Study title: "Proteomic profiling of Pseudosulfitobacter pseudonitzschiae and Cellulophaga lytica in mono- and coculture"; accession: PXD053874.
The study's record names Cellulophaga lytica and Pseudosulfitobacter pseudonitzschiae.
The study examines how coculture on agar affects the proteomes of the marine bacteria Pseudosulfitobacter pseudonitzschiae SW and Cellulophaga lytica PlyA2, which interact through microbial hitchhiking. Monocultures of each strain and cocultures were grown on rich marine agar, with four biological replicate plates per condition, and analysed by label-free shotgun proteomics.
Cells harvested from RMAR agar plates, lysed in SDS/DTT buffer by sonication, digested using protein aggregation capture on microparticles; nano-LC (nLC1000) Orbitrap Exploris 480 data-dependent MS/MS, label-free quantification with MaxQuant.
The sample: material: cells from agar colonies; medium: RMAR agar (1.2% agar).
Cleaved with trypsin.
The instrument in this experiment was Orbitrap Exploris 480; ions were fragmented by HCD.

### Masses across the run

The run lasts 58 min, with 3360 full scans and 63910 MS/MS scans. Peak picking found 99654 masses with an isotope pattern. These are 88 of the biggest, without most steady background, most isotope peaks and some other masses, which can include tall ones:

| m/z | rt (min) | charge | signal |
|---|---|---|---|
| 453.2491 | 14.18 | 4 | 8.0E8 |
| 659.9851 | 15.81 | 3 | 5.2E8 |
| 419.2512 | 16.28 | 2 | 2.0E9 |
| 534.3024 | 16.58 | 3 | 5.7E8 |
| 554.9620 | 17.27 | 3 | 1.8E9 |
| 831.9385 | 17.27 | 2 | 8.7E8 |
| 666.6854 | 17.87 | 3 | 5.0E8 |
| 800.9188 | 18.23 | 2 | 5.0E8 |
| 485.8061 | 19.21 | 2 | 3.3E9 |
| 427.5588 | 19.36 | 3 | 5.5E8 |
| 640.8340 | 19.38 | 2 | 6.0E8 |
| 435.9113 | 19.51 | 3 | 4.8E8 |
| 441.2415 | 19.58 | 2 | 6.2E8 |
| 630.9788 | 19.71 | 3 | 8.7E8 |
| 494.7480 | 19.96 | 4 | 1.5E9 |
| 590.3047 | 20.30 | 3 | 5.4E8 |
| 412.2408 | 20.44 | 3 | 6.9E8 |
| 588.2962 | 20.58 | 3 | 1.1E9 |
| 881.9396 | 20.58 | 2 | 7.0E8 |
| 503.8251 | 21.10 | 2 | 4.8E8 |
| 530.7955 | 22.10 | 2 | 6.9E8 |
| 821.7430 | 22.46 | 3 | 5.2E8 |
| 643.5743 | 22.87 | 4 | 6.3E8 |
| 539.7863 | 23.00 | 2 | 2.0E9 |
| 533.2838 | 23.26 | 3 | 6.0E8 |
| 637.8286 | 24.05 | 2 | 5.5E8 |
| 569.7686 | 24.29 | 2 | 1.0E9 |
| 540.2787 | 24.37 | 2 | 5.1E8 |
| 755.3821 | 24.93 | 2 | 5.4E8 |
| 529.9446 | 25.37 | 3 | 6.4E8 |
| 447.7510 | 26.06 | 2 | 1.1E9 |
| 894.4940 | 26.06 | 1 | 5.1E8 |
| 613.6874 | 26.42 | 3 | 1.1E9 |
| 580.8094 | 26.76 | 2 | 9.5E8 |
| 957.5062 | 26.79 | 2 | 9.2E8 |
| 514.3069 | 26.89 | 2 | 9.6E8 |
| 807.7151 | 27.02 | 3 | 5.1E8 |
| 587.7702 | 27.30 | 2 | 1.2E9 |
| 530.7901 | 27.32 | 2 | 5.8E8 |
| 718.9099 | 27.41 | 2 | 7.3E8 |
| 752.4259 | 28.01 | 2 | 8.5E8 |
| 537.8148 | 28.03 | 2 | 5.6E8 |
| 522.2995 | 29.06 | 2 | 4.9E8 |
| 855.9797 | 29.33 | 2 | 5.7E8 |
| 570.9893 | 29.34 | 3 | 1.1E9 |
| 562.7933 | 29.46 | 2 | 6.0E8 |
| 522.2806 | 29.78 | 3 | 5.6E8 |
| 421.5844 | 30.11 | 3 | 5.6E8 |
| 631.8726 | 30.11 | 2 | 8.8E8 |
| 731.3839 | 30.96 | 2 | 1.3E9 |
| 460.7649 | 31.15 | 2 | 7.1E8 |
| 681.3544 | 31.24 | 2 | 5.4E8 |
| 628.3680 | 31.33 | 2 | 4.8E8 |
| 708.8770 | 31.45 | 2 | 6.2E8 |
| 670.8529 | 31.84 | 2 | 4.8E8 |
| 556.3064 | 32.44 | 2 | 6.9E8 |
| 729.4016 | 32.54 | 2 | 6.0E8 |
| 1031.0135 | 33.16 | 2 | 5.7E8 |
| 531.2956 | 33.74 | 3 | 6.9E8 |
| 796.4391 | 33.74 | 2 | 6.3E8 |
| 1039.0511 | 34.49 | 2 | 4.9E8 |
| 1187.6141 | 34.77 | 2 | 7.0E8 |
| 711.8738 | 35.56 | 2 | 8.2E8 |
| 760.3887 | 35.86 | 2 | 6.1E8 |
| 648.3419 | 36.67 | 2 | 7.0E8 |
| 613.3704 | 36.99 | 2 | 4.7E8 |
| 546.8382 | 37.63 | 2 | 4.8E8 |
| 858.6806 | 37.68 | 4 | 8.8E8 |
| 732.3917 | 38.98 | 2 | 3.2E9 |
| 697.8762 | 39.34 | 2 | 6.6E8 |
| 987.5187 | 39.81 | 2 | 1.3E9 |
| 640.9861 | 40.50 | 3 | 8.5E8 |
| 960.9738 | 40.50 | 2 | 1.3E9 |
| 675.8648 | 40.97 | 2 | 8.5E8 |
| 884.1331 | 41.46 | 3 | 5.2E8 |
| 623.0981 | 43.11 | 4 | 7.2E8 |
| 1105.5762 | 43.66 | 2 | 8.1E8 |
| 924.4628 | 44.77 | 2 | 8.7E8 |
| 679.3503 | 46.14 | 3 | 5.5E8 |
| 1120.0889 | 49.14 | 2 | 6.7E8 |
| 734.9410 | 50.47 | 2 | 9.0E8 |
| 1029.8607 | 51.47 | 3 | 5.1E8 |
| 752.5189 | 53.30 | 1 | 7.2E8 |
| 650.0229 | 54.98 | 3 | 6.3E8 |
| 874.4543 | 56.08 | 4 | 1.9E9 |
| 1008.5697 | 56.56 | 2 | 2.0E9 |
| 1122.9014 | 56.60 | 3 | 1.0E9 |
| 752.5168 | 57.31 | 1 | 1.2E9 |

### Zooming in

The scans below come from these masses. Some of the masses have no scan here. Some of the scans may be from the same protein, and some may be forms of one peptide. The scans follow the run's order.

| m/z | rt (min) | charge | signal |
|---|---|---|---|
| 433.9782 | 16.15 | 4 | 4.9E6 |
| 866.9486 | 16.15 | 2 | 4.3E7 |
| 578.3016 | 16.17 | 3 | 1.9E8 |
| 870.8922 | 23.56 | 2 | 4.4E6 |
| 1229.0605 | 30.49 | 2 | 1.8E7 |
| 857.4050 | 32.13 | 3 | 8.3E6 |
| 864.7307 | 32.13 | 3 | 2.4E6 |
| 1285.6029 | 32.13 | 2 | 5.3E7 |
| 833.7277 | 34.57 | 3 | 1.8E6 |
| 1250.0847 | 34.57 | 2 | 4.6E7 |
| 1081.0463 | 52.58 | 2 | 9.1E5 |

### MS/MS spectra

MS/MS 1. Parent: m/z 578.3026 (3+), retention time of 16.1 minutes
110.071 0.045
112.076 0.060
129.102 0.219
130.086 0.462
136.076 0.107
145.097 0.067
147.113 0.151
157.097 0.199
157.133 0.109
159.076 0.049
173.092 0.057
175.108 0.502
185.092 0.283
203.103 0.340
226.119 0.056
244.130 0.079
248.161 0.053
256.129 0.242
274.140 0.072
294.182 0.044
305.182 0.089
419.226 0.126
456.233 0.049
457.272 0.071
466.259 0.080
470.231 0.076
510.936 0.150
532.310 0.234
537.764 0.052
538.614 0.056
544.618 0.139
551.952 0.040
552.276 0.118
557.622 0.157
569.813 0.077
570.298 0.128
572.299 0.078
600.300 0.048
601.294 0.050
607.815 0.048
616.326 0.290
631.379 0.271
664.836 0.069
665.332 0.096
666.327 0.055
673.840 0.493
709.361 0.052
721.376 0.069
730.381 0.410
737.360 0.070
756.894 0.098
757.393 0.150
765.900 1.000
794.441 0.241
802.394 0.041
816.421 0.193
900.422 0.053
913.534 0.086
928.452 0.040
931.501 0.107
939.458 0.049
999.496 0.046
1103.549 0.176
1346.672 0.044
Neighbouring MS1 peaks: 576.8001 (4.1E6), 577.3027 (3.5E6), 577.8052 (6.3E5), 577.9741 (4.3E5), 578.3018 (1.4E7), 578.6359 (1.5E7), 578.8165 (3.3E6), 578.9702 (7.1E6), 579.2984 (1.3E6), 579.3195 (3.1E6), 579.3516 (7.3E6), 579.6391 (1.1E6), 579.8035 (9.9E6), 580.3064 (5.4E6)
Best candidate: TTAIDKGDHYVLNGTK
Chance of being right: 0.99
Protein: Cyclohex-1-ene-1-carbonyl-CoA dehydrogenase (Celly_2036, F0RDU7)
Assignments:
imm H: 110.071
y1-H2O+: 129.102
y1-NH3+: 130.086
imm Y: 136.076
TA-CO internal: 145.097
y1+: 147.113
GT internal: 159.076
TA internal: 173.092
a2+: 175.108
b2-H2O+: 185.092
b2+: 203.103
DK internal: 244.130
y2+: 248.161
b3-H2O+: 256.129
b3+: 274.140
y3+: 305.182
y4+: 419.226
y8++: 466.259
b9++: 470.231
y14+++: 510.936
y5+: 532.310
y15+++: 544.618
y10++: 552.276
p-H2O+++: 572.299
b11++: 601.294
y11-NH3++: 607.815
y11++: 616.326
y6+: 631.379
y12-H2O++: 664.836
y12-NH3++: 665.332
y12++: 673.840
y13-H2O++: 721.376
y13++: 730.381
y14-H2O++: 756.894
y14-NH3++: 757.393
y14++: 765.900
y7+: 794.441
b8+: 802.394
y15++: 816.421
y8+: 931.501
b9+: 939.458
y10+: 1103.549
y12+: 1346.672

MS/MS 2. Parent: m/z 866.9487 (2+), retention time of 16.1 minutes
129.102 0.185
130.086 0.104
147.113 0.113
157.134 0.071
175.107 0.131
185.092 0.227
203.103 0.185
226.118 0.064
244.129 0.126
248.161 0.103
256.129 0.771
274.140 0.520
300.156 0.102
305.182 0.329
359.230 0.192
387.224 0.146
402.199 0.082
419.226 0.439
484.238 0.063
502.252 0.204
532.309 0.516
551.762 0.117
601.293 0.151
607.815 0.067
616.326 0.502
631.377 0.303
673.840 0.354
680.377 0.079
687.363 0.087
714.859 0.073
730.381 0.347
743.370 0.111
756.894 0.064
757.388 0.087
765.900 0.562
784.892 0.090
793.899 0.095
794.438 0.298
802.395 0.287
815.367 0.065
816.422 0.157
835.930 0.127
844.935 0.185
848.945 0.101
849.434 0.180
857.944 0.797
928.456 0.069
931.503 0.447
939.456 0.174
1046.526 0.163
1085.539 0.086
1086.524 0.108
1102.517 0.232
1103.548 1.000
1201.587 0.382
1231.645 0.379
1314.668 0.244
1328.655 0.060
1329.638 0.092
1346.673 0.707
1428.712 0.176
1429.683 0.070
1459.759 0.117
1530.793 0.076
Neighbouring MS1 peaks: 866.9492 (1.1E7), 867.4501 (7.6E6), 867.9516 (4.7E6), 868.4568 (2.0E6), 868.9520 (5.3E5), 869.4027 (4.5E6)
Same neutral mass as scan 1, at another charge and at about the same time. The peaks in common include that scan's y8+, y10+, y11++, y12+, y12++, y13++, y14++ and y15++.
Best candidate: TTAIDKGDHYVLNGTK
Chance of being right: 0.99
Protein: Cyclohex-1-ene-1-carbonyl-CoA dehydrogenase (Celly_2036, F0RDU7)
Assignments:
y1-H2O+: 129.102
y1-NH3+: 130.086
y1+: 147.113
a2+: 175.107
b2-H2O+: 185.092
b2+: 203.103
DK internal: 244.129
y2+: 248.161
b3-H2O+: 256.129
b3+: 274.140
AID internal: 300.156
y3+: 305.182
a4+: 359.230
b4+: 387.224
y4-NH3+: 402.199
y4+: 419.226
b5-H2O+: 484.238
b5+: 502.252
y5+: 532.309
b10++: 551.762
b11++: 601.293
y11-NH3++: 607.815
y11++: 616.326
y6+: 631.377
y12++: 673.840
b7+: 687.363
b13++: 714.859
y13++: 730.381
b14++: 743.370
y14-H2O++: 756.894
y14-NH3++: 757.388
y14++: 765.900
b15-H2O++: 784.892
b15++: 793.899
y7+: 794.438
b8+: 802.395
y15++: 816.422
p-H2O++: 857.944
y8+: 931.503
b9+: 939.456
y9+: 1046.526
y10-H2O+: 1085.539
y10-NH3+: 1086.524
b10+: 1102.517
y10+: 1103.548
b11+: 1201.587
y11+: 1231.645
b12+: 1314.668
y12-H2O+: 1328.655
y12-NH3+: 1329.638
y12+: 1346.673
b13+: 1428.712
y13+: 1459.759
y14+: 1530.793

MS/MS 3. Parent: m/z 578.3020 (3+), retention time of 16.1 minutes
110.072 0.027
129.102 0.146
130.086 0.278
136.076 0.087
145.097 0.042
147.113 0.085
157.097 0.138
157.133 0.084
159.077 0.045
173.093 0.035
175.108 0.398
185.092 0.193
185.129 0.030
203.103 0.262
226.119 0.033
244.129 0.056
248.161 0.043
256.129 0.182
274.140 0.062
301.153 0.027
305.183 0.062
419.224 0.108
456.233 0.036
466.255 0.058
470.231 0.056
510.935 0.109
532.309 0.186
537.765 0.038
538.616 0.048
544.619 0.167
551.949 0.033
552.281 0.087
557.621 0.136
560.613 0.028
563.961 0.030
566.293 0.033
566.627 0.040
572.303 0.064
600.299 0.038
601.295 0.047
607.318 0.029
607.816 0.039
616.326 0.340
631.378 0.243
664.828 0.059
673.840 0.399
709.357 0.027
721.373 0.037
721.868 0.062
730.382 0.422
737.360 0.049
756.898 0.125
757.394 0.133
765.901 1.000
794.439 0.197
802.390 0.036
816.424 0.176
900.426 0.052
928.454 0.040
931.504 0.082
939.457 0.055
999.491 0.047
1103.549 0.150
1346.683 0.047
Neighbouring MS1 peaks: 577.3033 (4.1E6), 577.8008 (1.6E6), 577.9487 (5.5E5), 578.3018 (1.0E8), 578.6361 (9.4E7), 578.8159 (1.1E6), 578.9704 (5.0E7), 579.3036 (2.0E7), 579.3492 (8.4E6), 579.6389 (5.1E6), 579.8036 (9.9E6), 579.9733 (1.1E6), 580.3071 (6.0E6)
The same neutral mass as scan 2, in a different charge state and at about the same time. Recurring here: that scan's y8+, y10+, y11++, y12+, y12++, y13++, y14++ and y15++.
Best candidate: TTAIDKGDHYVLNGTK
Chance of being right: 0.99
Protein: Cyclohex-1-ene-1-carbonyl-CoA dehydrogenase (Celly_2036, F0RDU7)
Assignments:
imm H: 110.072
y1-H2O+: 129.102
y1-NH3+: 130.086
imm Y: 136.076
TA-CO internal: 145.097
y1+: 147.113
AI-CO internal: 157.133
GT internal: 159.077
TA internal: 173.093
a2+: 175.108
b2-H2O+: 185.092
AI internal: 185.129
b2+: 203.103
DK internal: 244.129
y2+: 248.161
b3-H2O+: 256.129
b3+: 274.140
DKG internal: 301.153
y3+: 305.183
y4+: 419.224
y8++: 466.255
b9++: 470.231
y14+++: 510.935
y5+: 532.309
y15+++: 544.619
y10++: 552.281
p-H2O+++: 572.303
b11++: 601.295
y11-H2O++: 607.318
y11-NH3++: 607.816
y11++: 616.326
y6+: 631.378
y12-H2O++: 664.828
y12++: 673.840
y13-H2O++: 721.373
y13-NH3++: 721.868
y13++: 730.382
y14-H2O++: 756.898
y14-NH3++: 757.394
y14++: 765.901
y7+: 794.439
b8+: 802.390
y15++: 816.424
y8+: 931.504
b9+: 939.457
y10+: 1103.549
y12+: 1346.683

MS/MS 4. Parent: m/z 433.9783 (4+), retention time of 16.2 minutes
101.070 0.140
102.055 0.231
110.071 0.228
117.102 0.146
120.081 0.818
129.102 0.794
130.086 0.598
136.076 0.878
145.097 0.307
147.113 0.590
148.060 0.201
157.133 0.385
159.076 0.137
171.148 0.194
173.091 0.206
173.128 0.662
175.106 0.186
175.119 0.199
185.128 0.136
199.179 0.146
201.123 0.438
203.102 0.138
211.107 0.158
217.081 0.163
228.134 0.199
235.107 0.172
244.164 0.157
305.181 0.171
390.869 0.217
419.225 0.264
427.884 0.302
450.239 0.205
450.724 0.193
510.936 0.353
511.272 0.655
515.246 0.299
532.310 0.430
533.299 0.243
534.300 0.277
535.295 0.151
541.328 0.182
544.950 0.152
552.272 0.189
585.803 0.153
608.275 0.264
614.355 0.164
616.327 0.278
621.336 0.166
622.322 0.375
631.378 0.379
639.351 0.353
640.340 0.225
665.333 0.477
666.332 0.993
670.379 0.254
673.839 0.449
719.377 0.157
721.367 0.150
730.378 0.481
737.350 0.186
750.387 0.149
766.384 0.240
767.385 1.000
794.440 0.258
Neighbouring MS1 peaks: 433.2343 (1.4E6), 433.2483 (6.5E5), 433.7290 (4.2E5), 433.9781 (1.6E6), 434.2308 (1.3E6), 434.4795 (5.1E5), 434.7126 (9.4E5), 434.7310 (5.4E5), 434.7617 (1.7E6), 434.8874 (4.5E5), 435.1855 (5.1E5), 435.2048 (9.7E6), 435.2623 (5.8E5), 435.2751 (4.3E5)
Same neutral mass as scan 3, in a different charge state and at about the same time. Recurring here: that scan's y5+, y6+, y7+, y10++, y11++, y12++, y13++ and y14+++.
Best candidate: TTAIDKGDHYVLNGTK
Chance of being right: 0.99
Protein: Cyclohex-1-ene-1-carbonyl-CoA dehydrogenase (Celly_2036, F0RDU7)
Assignments:
imm H: 110.071
y1-H2O+: 129.102
y1-NH3+: 130.086
imm Y: 136.076
y1+: 147.113
a2+: 175.106
b2+: 203.102
y3+: 305.181
y4+: 419.225
y14+++: 510.936
y9-NH3++: 515.246
y5+: 532.310
y10++: 552.272
y6-NH3+: 614.355
y11++: 616.327
y6+: 631.378
y12-NH3++: 665.333
y12++: 673.839
y13-H2O++: 721.367
y13++: 730.378
y7+: 794.440

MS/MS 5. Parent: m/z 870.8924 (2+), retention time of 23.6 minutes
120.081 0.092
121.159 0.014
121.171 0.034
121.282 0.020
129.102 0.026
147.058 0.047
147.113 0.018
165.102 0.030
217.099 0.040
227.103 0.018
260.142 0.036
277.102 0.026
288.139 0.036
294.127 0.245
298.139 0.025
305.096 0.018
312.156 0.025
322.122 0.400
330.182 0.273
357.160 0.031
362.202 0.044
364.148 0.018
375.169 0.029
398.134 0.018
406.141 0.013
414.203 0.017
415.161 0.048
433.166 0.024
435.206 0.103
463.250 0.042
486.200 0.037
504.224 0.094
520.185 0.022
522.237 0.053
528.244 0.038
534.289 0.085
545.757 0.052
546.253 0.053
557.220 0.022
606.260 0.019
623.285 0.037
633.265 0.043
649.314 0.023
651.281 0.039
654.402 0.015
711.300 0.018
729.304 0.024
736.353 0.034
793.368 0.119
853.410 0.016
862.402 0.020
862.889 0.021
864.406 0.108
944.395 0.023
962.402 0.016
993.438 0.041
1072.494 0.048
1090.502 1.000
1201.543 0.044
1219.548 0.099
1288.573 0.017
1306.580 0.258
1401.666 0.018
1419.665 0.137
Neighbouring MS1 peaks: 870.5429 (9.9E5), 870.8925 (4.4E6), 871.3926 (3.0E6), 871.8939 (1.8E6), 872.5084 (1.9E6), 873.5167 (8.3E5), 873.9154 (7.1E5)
Best candidate: FC[+71.0371]LSEPEAGSDATSQK
Chance of being right: 0.90
Protein: Cyclohex-1-ene-1-carbonyl-CoA dehydrogenase (Celly_2036, F0RDU7)
Assignments:
imm F: 120.081
y1-H2O+: 129.102
y1+: 147.113
EP internal: 227.103
C[+71.0371]L-CO internal: 260.142
C[+71.0371]L internal: 288.139
a2+: 294.127
PEA internal: 298.139
b2+: 322.122
C[+71.0371]LS-H2O internal: 357.160
y3+: 362.202
C[+71.0371]LS internal: 375.169
b3+: 435.206
y4+: 463.250
b4-H2O+: 504.224
b4+: 522.237
y5+: 534.289
y11++: 545.757
PEAGSD internal: 557.220
a5+: 623.285
b5-H2O+: 633.265
y6+: 649.314
b5+: 651.281
y7+: 736.353
y8+: 793.368
y9+: 864.406
y10+: 993.438
y11-H2O+: 1072.494
y11+: 1090.502
y12-H2O+: 1201.543
y12+: 1219.548
y13-H2O+: 1288.573
y13+: 1306.580
y14-H2O+: 1401.666
y14+: 1419.665

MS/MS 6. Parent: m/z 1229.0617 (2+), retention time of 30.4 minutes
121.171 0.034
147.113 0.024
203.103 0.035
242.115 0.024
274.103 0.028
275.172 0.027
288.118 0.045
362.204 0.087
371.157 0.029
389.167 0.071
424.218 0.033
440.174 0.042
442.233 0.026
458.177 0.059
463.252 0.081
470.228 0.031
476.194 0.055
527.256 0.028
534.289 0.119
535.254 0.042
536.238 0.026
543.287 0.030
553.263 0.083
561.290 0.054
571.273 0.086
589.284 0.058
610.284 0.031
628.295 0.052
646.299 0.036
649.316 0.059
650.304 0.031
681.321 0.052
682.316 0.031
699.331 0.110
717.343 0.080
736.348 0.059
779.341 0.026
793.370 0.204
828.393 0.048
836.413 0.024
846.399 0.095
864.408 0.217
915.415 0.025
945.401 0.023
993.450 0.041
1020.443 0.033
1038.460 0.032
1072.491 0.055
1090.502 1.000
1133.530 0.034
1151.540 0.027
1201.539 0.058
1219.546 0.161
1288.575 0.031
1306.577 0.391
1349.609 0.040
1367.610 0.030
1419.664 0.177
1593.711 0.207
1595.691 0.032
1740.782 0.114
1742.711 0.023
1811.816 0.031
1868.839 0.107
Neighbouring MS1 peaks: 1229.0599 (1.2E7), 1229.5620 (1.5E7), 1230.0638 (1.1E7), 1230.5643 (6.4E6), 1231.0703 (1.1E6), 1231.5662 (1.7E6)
Compared with scan 5, this peptide measures about 716.34 Da heavier. Recurring here: scan 5's y6+, y7+, y8+, y10+, y11+, y12+, y13+ and y14+. Shifted by that mass: that scan's b2+ to 1038.460 (b10+ here), b3+ to 1151.540 (b11+ here), b5+ to 1367.610 (b13+ here).
Best candidate: TTGESIGAFC[+71.0371]LSEPEAGSDATSQK
Chance of being right: 0.90
Protein: Cyclohex-1-ene-1-carbonyl-CoA dehydrogenase (Celly_2036, F0RDU7)
Assignments:
y1+: 147.113
b2+: 203.103
b3-H2O+: 242.115
GES internal: 274.103
y2+: 275.172
TGE internal: 288.118
y3+: 362.204
b4-H2O+: 371.157
b4+: 389.167
y4+: 463.252
y5+: 534.289
a6+: 561.290
b6-H2O+: 571.273
b6+: 589.284
b7-H2O+: 628.295
b7+: 646.299
y6+: 649.316
b8-H2O+: 699.331
b8+: 717.343
y7+: 736.348
y8+: 793.370
a9+: 836.413
b9-H2O+: 846.399
b9+: 864.408
y10+: 993.450
b10-H2O+: 1020.443
b10+: 1038.460
y11-H2O+: 1072.491
y11+: 1090.502
b11-H2O+: 1133.530
b11+: 1151.540
y12-H2O+: 1201.539
y12+: 1219.546
y13-H2O+: 1288.575
y13+: 1306.577
b13-H2O+: 1349.609
b13+: 1367.610
y14+: 1419.664
b15+: 1593.711
y16+: 1740.782
y17+: 1811.816
y18+: 1868.839

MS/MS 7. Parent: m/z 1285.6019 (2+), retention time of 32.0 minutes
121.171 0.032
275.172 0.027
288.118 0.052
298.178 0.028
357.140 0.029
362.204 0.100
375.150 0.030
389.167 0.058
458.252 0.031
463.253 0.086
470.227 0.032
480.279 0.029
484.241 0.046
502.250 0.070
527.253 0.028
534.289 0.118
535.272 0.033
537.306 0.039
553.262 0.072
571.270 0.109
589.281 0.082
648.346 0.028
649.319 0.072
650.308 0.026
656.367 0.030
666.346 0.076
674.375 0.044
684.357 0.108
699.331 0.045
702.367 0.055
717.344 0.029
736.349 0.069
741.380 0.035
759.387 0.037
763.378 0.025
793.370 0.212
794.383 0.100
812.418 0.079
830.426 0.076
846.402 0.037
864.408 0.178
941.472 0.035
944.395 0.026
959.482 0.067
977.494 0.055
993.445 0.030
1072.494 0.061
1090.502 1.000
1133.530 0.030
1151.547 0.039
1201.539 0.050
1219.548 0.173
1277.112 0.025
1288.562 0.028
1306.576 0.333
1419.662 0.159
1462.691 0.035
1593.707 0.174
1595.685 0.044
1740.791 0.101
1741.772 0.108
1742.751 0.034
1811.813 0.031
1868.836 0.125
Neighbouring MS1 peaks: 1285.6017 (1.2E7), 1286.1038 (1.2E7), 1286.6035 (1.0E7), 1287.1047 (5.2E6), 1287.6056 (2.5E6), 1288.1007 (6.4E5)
Against scan 6, the neutral mass is about 113.08 Da heavier. Shared peaks include scan 6's y10+, y11+, y12+, y13+, y14+, y16+, y17+ and y18+. Shifted by that mass: that scan's b4+ to 502.250 (b5+ here), b6+ to 702.367 (b7+ here), b7+ to 759.387 (b8+ here), b8+ to 830.426 (b9+ here), b9+ to 977.494 (b10+ here).
Best candidate: LTTGESIGAFC[+71.0371]LSEPEAGSDATSQK
Chance of being right: 0.90
Protein: Cyclohex-1-ene-1-carbonyl-CoA dehydrogenase (Celly_2036, F0RDU7)
Assignments:
y2+: 275.172
TGE internal: 288.118
b3-H2O+: 298.178
y3+: 362.204
TGES internal: 375.150
TTGE internal: 389.167
y4+: 463.253
b5-H2O+: 484.241
b5+: 502.250
y5+: 534.289
b6-H2O+: 571.270
b6+: 589.281
y6+: 649.319
a7+: 674.375
b7-H2O+: 684.357
b7+: 702.367
y7+: 736.349
b8-H2O+: 741.380
b8+: 759.387
y8+: 793.370
b9-H2O+: 812.418
b9+: 830.426
y9-H2O+: 846.402
y9+: 864.408
b10-H2O+: 959.482
b10+: 977.494
y10+: 993.445
y11-H2O+: 1072.494
y11+: 1090.502
b11-H2O+: 1133.530
b11+: 1151.547
y12-H2O+: 1201.539
y12+: 1219.548
y13-H2O+: 1288.562
y13+: 1306.576
y14+: 1419.662
b14-H2O+: 1462.691
y15+: 1593.707
y16+: 1740.791
y17+: 1811.813
y18+: 1868.836

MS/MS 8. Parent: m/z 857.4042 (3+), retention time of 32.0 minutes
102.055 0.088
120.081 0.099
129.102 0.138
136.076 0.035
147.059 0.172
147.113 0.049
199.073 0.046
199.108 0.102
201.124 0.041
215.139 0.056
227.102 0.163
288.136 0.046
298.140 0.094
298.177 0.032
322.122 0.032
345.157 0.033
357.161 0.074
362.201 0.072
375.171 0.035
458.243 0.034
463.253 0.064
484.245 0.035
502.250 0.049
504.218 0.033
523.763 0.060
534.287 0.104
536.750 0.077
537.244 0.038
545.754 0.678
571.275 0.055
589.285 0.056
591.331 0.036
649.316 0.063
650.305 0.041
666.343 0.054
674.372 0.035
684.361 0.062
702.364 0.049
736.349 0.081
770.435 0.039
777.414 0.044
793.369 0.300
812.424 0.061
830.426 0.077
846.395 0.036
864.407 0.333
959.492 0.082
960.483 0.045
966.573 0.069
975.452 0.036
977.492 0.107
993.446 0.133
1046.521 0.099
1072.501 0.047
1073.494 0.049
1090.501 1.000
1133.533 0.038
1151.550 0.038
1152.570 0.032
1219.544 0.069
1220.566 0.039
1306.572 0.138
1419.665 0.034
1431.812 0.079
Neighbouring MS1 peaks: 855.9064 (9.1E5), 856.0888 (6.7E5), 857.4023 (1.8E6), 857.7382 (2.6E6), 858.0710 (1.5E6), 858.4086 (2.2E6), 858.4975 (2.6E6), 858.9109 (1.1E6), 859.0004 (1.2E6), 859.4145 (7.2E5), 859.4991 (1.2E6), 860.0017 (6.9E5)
Same neutral mass as scan 7, at another charge and at about the same time. The peaks in common include that scan's y7+, y8+, y9+, y10+, y11+, y12+, y13+ and y14+.
Best candidate: LTTGESIGAFC[+71.0371]LSEPEAGSDATSQK
Chance of being right: 0.90
Protein: Cyclohex-1-ene-1-carbonyl-CoA dehydrogenase (Celly_2036, F0RDU7)
Assignments:
imm E: 102.055
imm F: 120.081
y1-H2O+: 129.102
y1+: 147.113
EP-CO internal: 199.108
SI internal: 201.124
b2+: 215.139
EP internal: 227.102
C[+71.0371]L internal: 288.136
PEA internal: 298.140
b3-H2O+: 298.177
FC[+71.0371] internal: 322.122
C[+71.0371]LS-H2O internal: 357.161
y3+: 362.201
C[+71.0371]LS internal: 375.171
y4+: 463.253
b5-H2O+: 484.245
b5+: 502.250
y5+: 534.287
y11-H2O++: 536.750
y11-NH3++: 537.244
y11++: 545.754
b6-H2O+: 571.275
b6+: 589.285
y6+: 649.316
a7+: 674.372
b7-H2O+: 684.361
b7+: 702.364
y7+: 736.349
y8+: 793.369
b9-H2O+: 812.424
b9+: 830.426
y9-H2O+: 846.395
y9+: 864.407
b10-H2O+: 959.492
y10-H2O+: 975.452
b10+: 977.492
y10+: 993.446
y11-H2O+: 1072.501
y11+: 1090.501
b11-H2O+: 1133.533
b11+: 1151.550
y12+: 1219.544
y13+: 1306.572
y14+: 1419.665

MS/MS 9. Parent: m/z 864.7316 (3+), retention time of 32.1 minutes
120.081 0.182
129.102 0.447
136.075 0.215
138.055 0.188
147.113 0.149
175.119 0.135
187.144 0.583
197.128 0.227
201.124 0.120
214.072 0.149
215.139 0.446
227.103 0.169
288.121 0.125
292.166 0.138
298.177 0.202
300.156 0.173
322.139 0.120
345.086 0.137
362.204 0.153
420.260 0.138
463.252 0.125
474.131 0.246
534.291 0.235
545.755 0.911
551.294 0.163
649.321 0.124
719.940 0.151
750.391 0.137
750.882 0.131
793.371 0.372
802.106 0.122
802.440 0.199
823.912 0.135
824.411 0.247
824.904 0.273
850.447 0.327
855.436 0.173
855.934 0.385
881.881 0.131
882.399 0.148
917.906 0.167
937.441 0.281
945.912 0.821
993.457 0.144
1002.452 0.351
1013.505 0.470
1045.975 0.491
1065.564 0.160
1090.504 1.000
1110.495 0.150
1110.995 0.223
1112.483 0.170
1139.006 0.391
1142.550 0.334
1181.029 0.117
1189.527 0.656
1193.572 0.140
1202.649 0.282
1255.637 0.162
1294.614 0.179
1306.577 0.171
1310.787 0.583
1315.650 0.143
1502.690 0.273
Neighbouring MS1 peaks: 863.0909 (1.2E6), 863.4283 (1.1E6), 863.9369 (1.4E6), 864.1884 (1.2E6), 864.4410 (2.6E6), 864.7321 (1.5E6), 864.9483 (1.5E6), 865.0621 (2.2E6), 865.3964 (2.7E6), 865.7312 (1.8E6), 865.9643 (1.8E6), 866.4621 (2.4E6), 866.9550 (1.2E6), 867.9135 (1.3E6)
Best candidate: LTTGESIGAFC[+71.0371]LSEPEAGSDATSQK and a sodium ion in place of a proton (+21.982 Da), position not fixed by the fragments
Chance of being right: 0.40
Protein: Cyclohex-1-ene-1-carbonyl-CoA dehydrogenase (Celly_2036, F0RDU7), if the peptide is right
Assignments:
imm F: 120.081
y1-H2O+: 129.102
y1+: 147.113
a2+: 187.144
b2-H2O+: 197.128
SI internal: 201.124
b2+: 215.139
PE internal: 227.103
TGE internal: 288.121
b3-H2O+: 298.177
y3+: 362.204
y4+: 463.252
y5+: 534.291
y11++: 545.755
y6+: 649.321
y8+: 793.371
y16++: 881.881
y18++: 945.912
y10+: 993.457
y19++: 1002.452
y20++: 1045.975
y11+: 1090.504
y21++: 1110.495
y21++ isotope: 1110.995
y22++: 1139.006
y23-NH3++: 1181.029
y23++: 1189.527
b14+: 1502.690

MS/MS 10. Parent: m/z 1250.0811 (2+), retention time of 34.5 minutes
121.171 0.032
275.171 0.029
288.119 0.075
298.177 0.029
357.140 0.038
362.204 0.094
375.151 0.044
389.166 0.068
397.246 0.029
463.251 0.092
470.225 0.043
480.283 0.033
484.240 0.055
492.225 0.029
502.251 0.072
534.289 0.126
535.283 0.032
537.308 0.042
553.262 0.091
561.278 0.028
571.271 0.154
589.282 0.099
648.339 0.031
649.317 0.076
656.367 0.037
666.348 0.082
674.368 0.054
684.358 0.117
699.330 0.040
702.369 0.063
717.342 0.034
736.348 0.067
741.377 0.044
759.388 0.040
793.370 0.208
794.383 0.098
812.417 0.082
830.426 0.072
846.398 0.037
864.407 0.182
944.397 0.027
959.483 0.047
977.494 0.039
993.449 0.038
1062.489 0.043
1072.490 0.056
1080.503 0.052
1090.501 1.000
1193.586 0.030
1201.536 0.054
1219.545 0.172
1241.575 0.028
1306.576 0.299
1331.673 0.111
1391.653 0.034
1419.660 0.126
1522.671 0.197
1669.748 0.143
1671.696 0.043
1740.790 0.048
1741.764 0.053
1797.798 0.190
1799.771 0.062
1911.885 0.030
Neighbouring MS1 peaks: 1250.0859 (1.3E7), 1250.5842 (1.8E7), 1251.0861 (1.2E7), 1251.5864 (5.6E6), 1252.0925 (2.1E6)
Relative to scan 7, this peptide measures about 71.04 Da lighter. Shared peaks include that scan's y7+, y8+, y9+, y10+, y11+, y12+, y13+ and y14+. Shifted by that mass: scan 7's b11+ to 1080.503, y15+ to 1522.671, y16+ to 1669.748, y17+ to 1740.790, y18+ to 1797.798.
Best candidate: LTTGESIGAFCLSEPEAGSDATSQK
Chance of being right: 0.90
Protein: Cyclohex-1-ene-1-carbonyl-CoA dehydrogenase (Celly_2036, F0RDU7)
Assignments:
y2+: 275.171
TGE internal: 288.119
b3-H2O+: 298.177
y3+: 362.204
TGES internal: 375.151
TTGE internal: 389.166
y4+: 463.251
b5-H2O+: 484.240
b5+: 502.251
y5+: 534.289
b6-H2O+: 571.271
b6+: 589.282
y6+: 649.317
a7+: 674.368
b7-H2O+: 684.358
b7+: 702.369
y7+: 736.348
b8-H2O+: 741.377
b8+: 759.388
y8+: 793.370
b9-H2O+: 812.417
b9+: 830.426
y9-H2O+: 846.398
y9+: 864.407
b10-H2O+: 959.483
b10+: 977.494
y10+: 993.449
b11-H2O+: 1062.489
y11-H2O+: 1072.490
b11+: 1080.503
y11+: 1090.501
b12+: 1193.586
y12-H2O+: 1201.536
y12+: 1219.545
p-NH3++: 1241.575
y13+: 1306.576
b14-H2O+: 1391.653
y14+: 1419.660
y15+: 1522.671
y16+: 1669.748
y17+: 1740.790
y18+: 1797.798

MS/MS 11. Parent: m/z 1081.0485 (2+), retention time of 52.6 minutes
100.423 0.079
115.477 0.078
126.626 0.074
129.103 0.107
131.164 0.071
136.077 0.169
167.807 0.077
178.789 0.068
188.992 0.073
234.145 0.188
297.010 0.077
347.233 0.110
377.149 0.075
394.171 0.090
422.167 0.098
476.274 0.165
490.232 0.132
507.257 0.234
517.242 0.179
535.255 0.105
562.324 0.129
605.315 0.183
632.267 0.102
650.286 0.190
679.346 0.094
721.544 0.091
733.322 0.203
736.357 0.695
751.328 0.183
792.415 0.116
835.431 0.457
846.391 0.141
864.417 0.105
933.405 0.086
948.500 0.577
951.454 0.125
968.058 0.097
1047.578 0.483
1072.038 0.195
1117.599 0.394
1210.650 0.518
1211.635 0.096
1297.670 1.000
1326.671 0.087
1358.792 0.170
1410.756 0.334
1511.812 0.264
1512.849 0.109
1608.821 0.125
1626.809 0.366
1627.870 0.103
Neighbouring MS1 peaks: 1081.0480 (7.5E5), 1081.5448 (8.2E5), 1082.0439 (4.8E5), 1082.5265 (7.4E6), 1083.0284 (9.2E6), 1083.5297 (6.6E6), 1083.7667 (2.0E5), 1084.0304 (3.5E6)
Best candidate: YGGSGLDTLSYVLVMEELSK
Chance of being right: 0.99
Protein: Cyclohex-1-ene-1-carbonyl-CoA dehydrogenase (Celly_2036, F0RDU7)
Assignments:
y1-H2O+: 129.103
imm Y: 136.077
y2+: 234.145
y3+: 347.233
a5+: 394.171
b5+: 422.167
y4+: 476.274
a6+: 507.257
b6-H2O+: 517.242
b6+: 535.255
y5+: 605.315
b7-H2O+: 632.267
b7+: 650.286
b8-H2O+: 733.322
y6+: 736.357
b8+: 751.328
y7+: 835.431
b9-H2O+: 846.391
b9+: 864.417
y8+: 948.500
b10+: 951.454
y9+: 1047.578
p-H2O++: 1072.038
y10+: 1210.650
y11+: 1297.670
b13+: 1326.671
y12+: 1410.756
y13+: 1511.812
y14-H2O+: 1608.821
y14+: 1626.809

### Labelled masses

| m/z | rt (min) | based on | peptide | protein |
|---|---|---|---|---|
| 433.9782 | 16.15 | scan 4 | TTAIDKGDHYVLNGTK | Cyclohex-1-ene-1-carbonyl-CoA dehydrogenase (F0RDU7) |
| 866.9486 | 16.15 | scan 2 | TTAIDKGDHYVLNGTK | Cyclohex-1-ene-1-carbonyl-CoA dehydrogenase (F0RDU7) |
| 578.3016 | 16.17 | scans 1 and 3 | TTAIDKGDHYVLNGTK | Cyclohex-1-ene-1-carbonyl-CoA dehydrogenase (F0RDU7) |
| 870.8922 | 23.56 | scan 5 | FC[+71.0371]LSEPEAGSDATSQK | Cyclohex-1-ene-1-carbonyl-CoA dehydrogenase (F0RDU7) |
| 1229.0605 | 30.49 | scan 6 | TTGESIGAFC[+71.0371]LSEPEAGSDATSQK | Cyclohex-1-ene-1-carbonyl-CoA dehydrogenase (F0RDU7) |
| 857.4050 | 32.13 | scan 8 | LTTGESIGAFC[+71.0371]LSEPEAGSDATSQK | Cyclohex-1-ene-1-carbonyl-CoA dehydrogenase (F0RDU7) |
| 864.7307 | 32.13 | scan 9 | LTTGESIGAFC[+71.0371]LSEPEAGSDATSQK plus a sodium ion in place of a proton (+21.982 Da), site not determined (only a guess) | Cyclohex-1-ene-1-carbonyl-CoA dehydrogenase (F0RDU7), if the peptide is right |
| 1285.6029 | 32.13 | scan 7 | LTTGESIGAFC[+71.0371]LSEPEAGSDATSQK | Cyclohex-1-ene-1-carbonyl-CoA dehydrogenase (F0RDU7) |
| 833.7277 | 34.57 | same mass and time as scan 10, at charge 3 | LTTGESIGAFCLSEPEAGSDATSQK | Cyclohex-1-ene-1-carbonyl-CoA dehydrogenase (F0RDU7) |
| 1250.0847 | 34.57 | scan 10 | LTTGESIGAFCLSEPEAGSDATSQK | Cyclohex-1-ene-1-carbonyl-CoA dehydrogenase (F0RDU7) |
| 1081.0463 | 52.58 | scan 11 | YGGSGLDTLSYVLVMEELSK | Cyclohex-1-ene-1-carbonyl-CoA dehydrogenase (F0RDU7) |

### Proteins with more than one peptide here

- Scans 1, 2, 3, 4, 5, 6, 7, 8, 10 and 11: 5 peptides of Cyclohex-1-ene-1-carbonyl-CoA dehydrogenase (Celly_2036, F0RDU7). These scans cover residues 59-78 and 114-154 of its 380 residues. Scan 9 may belong here too.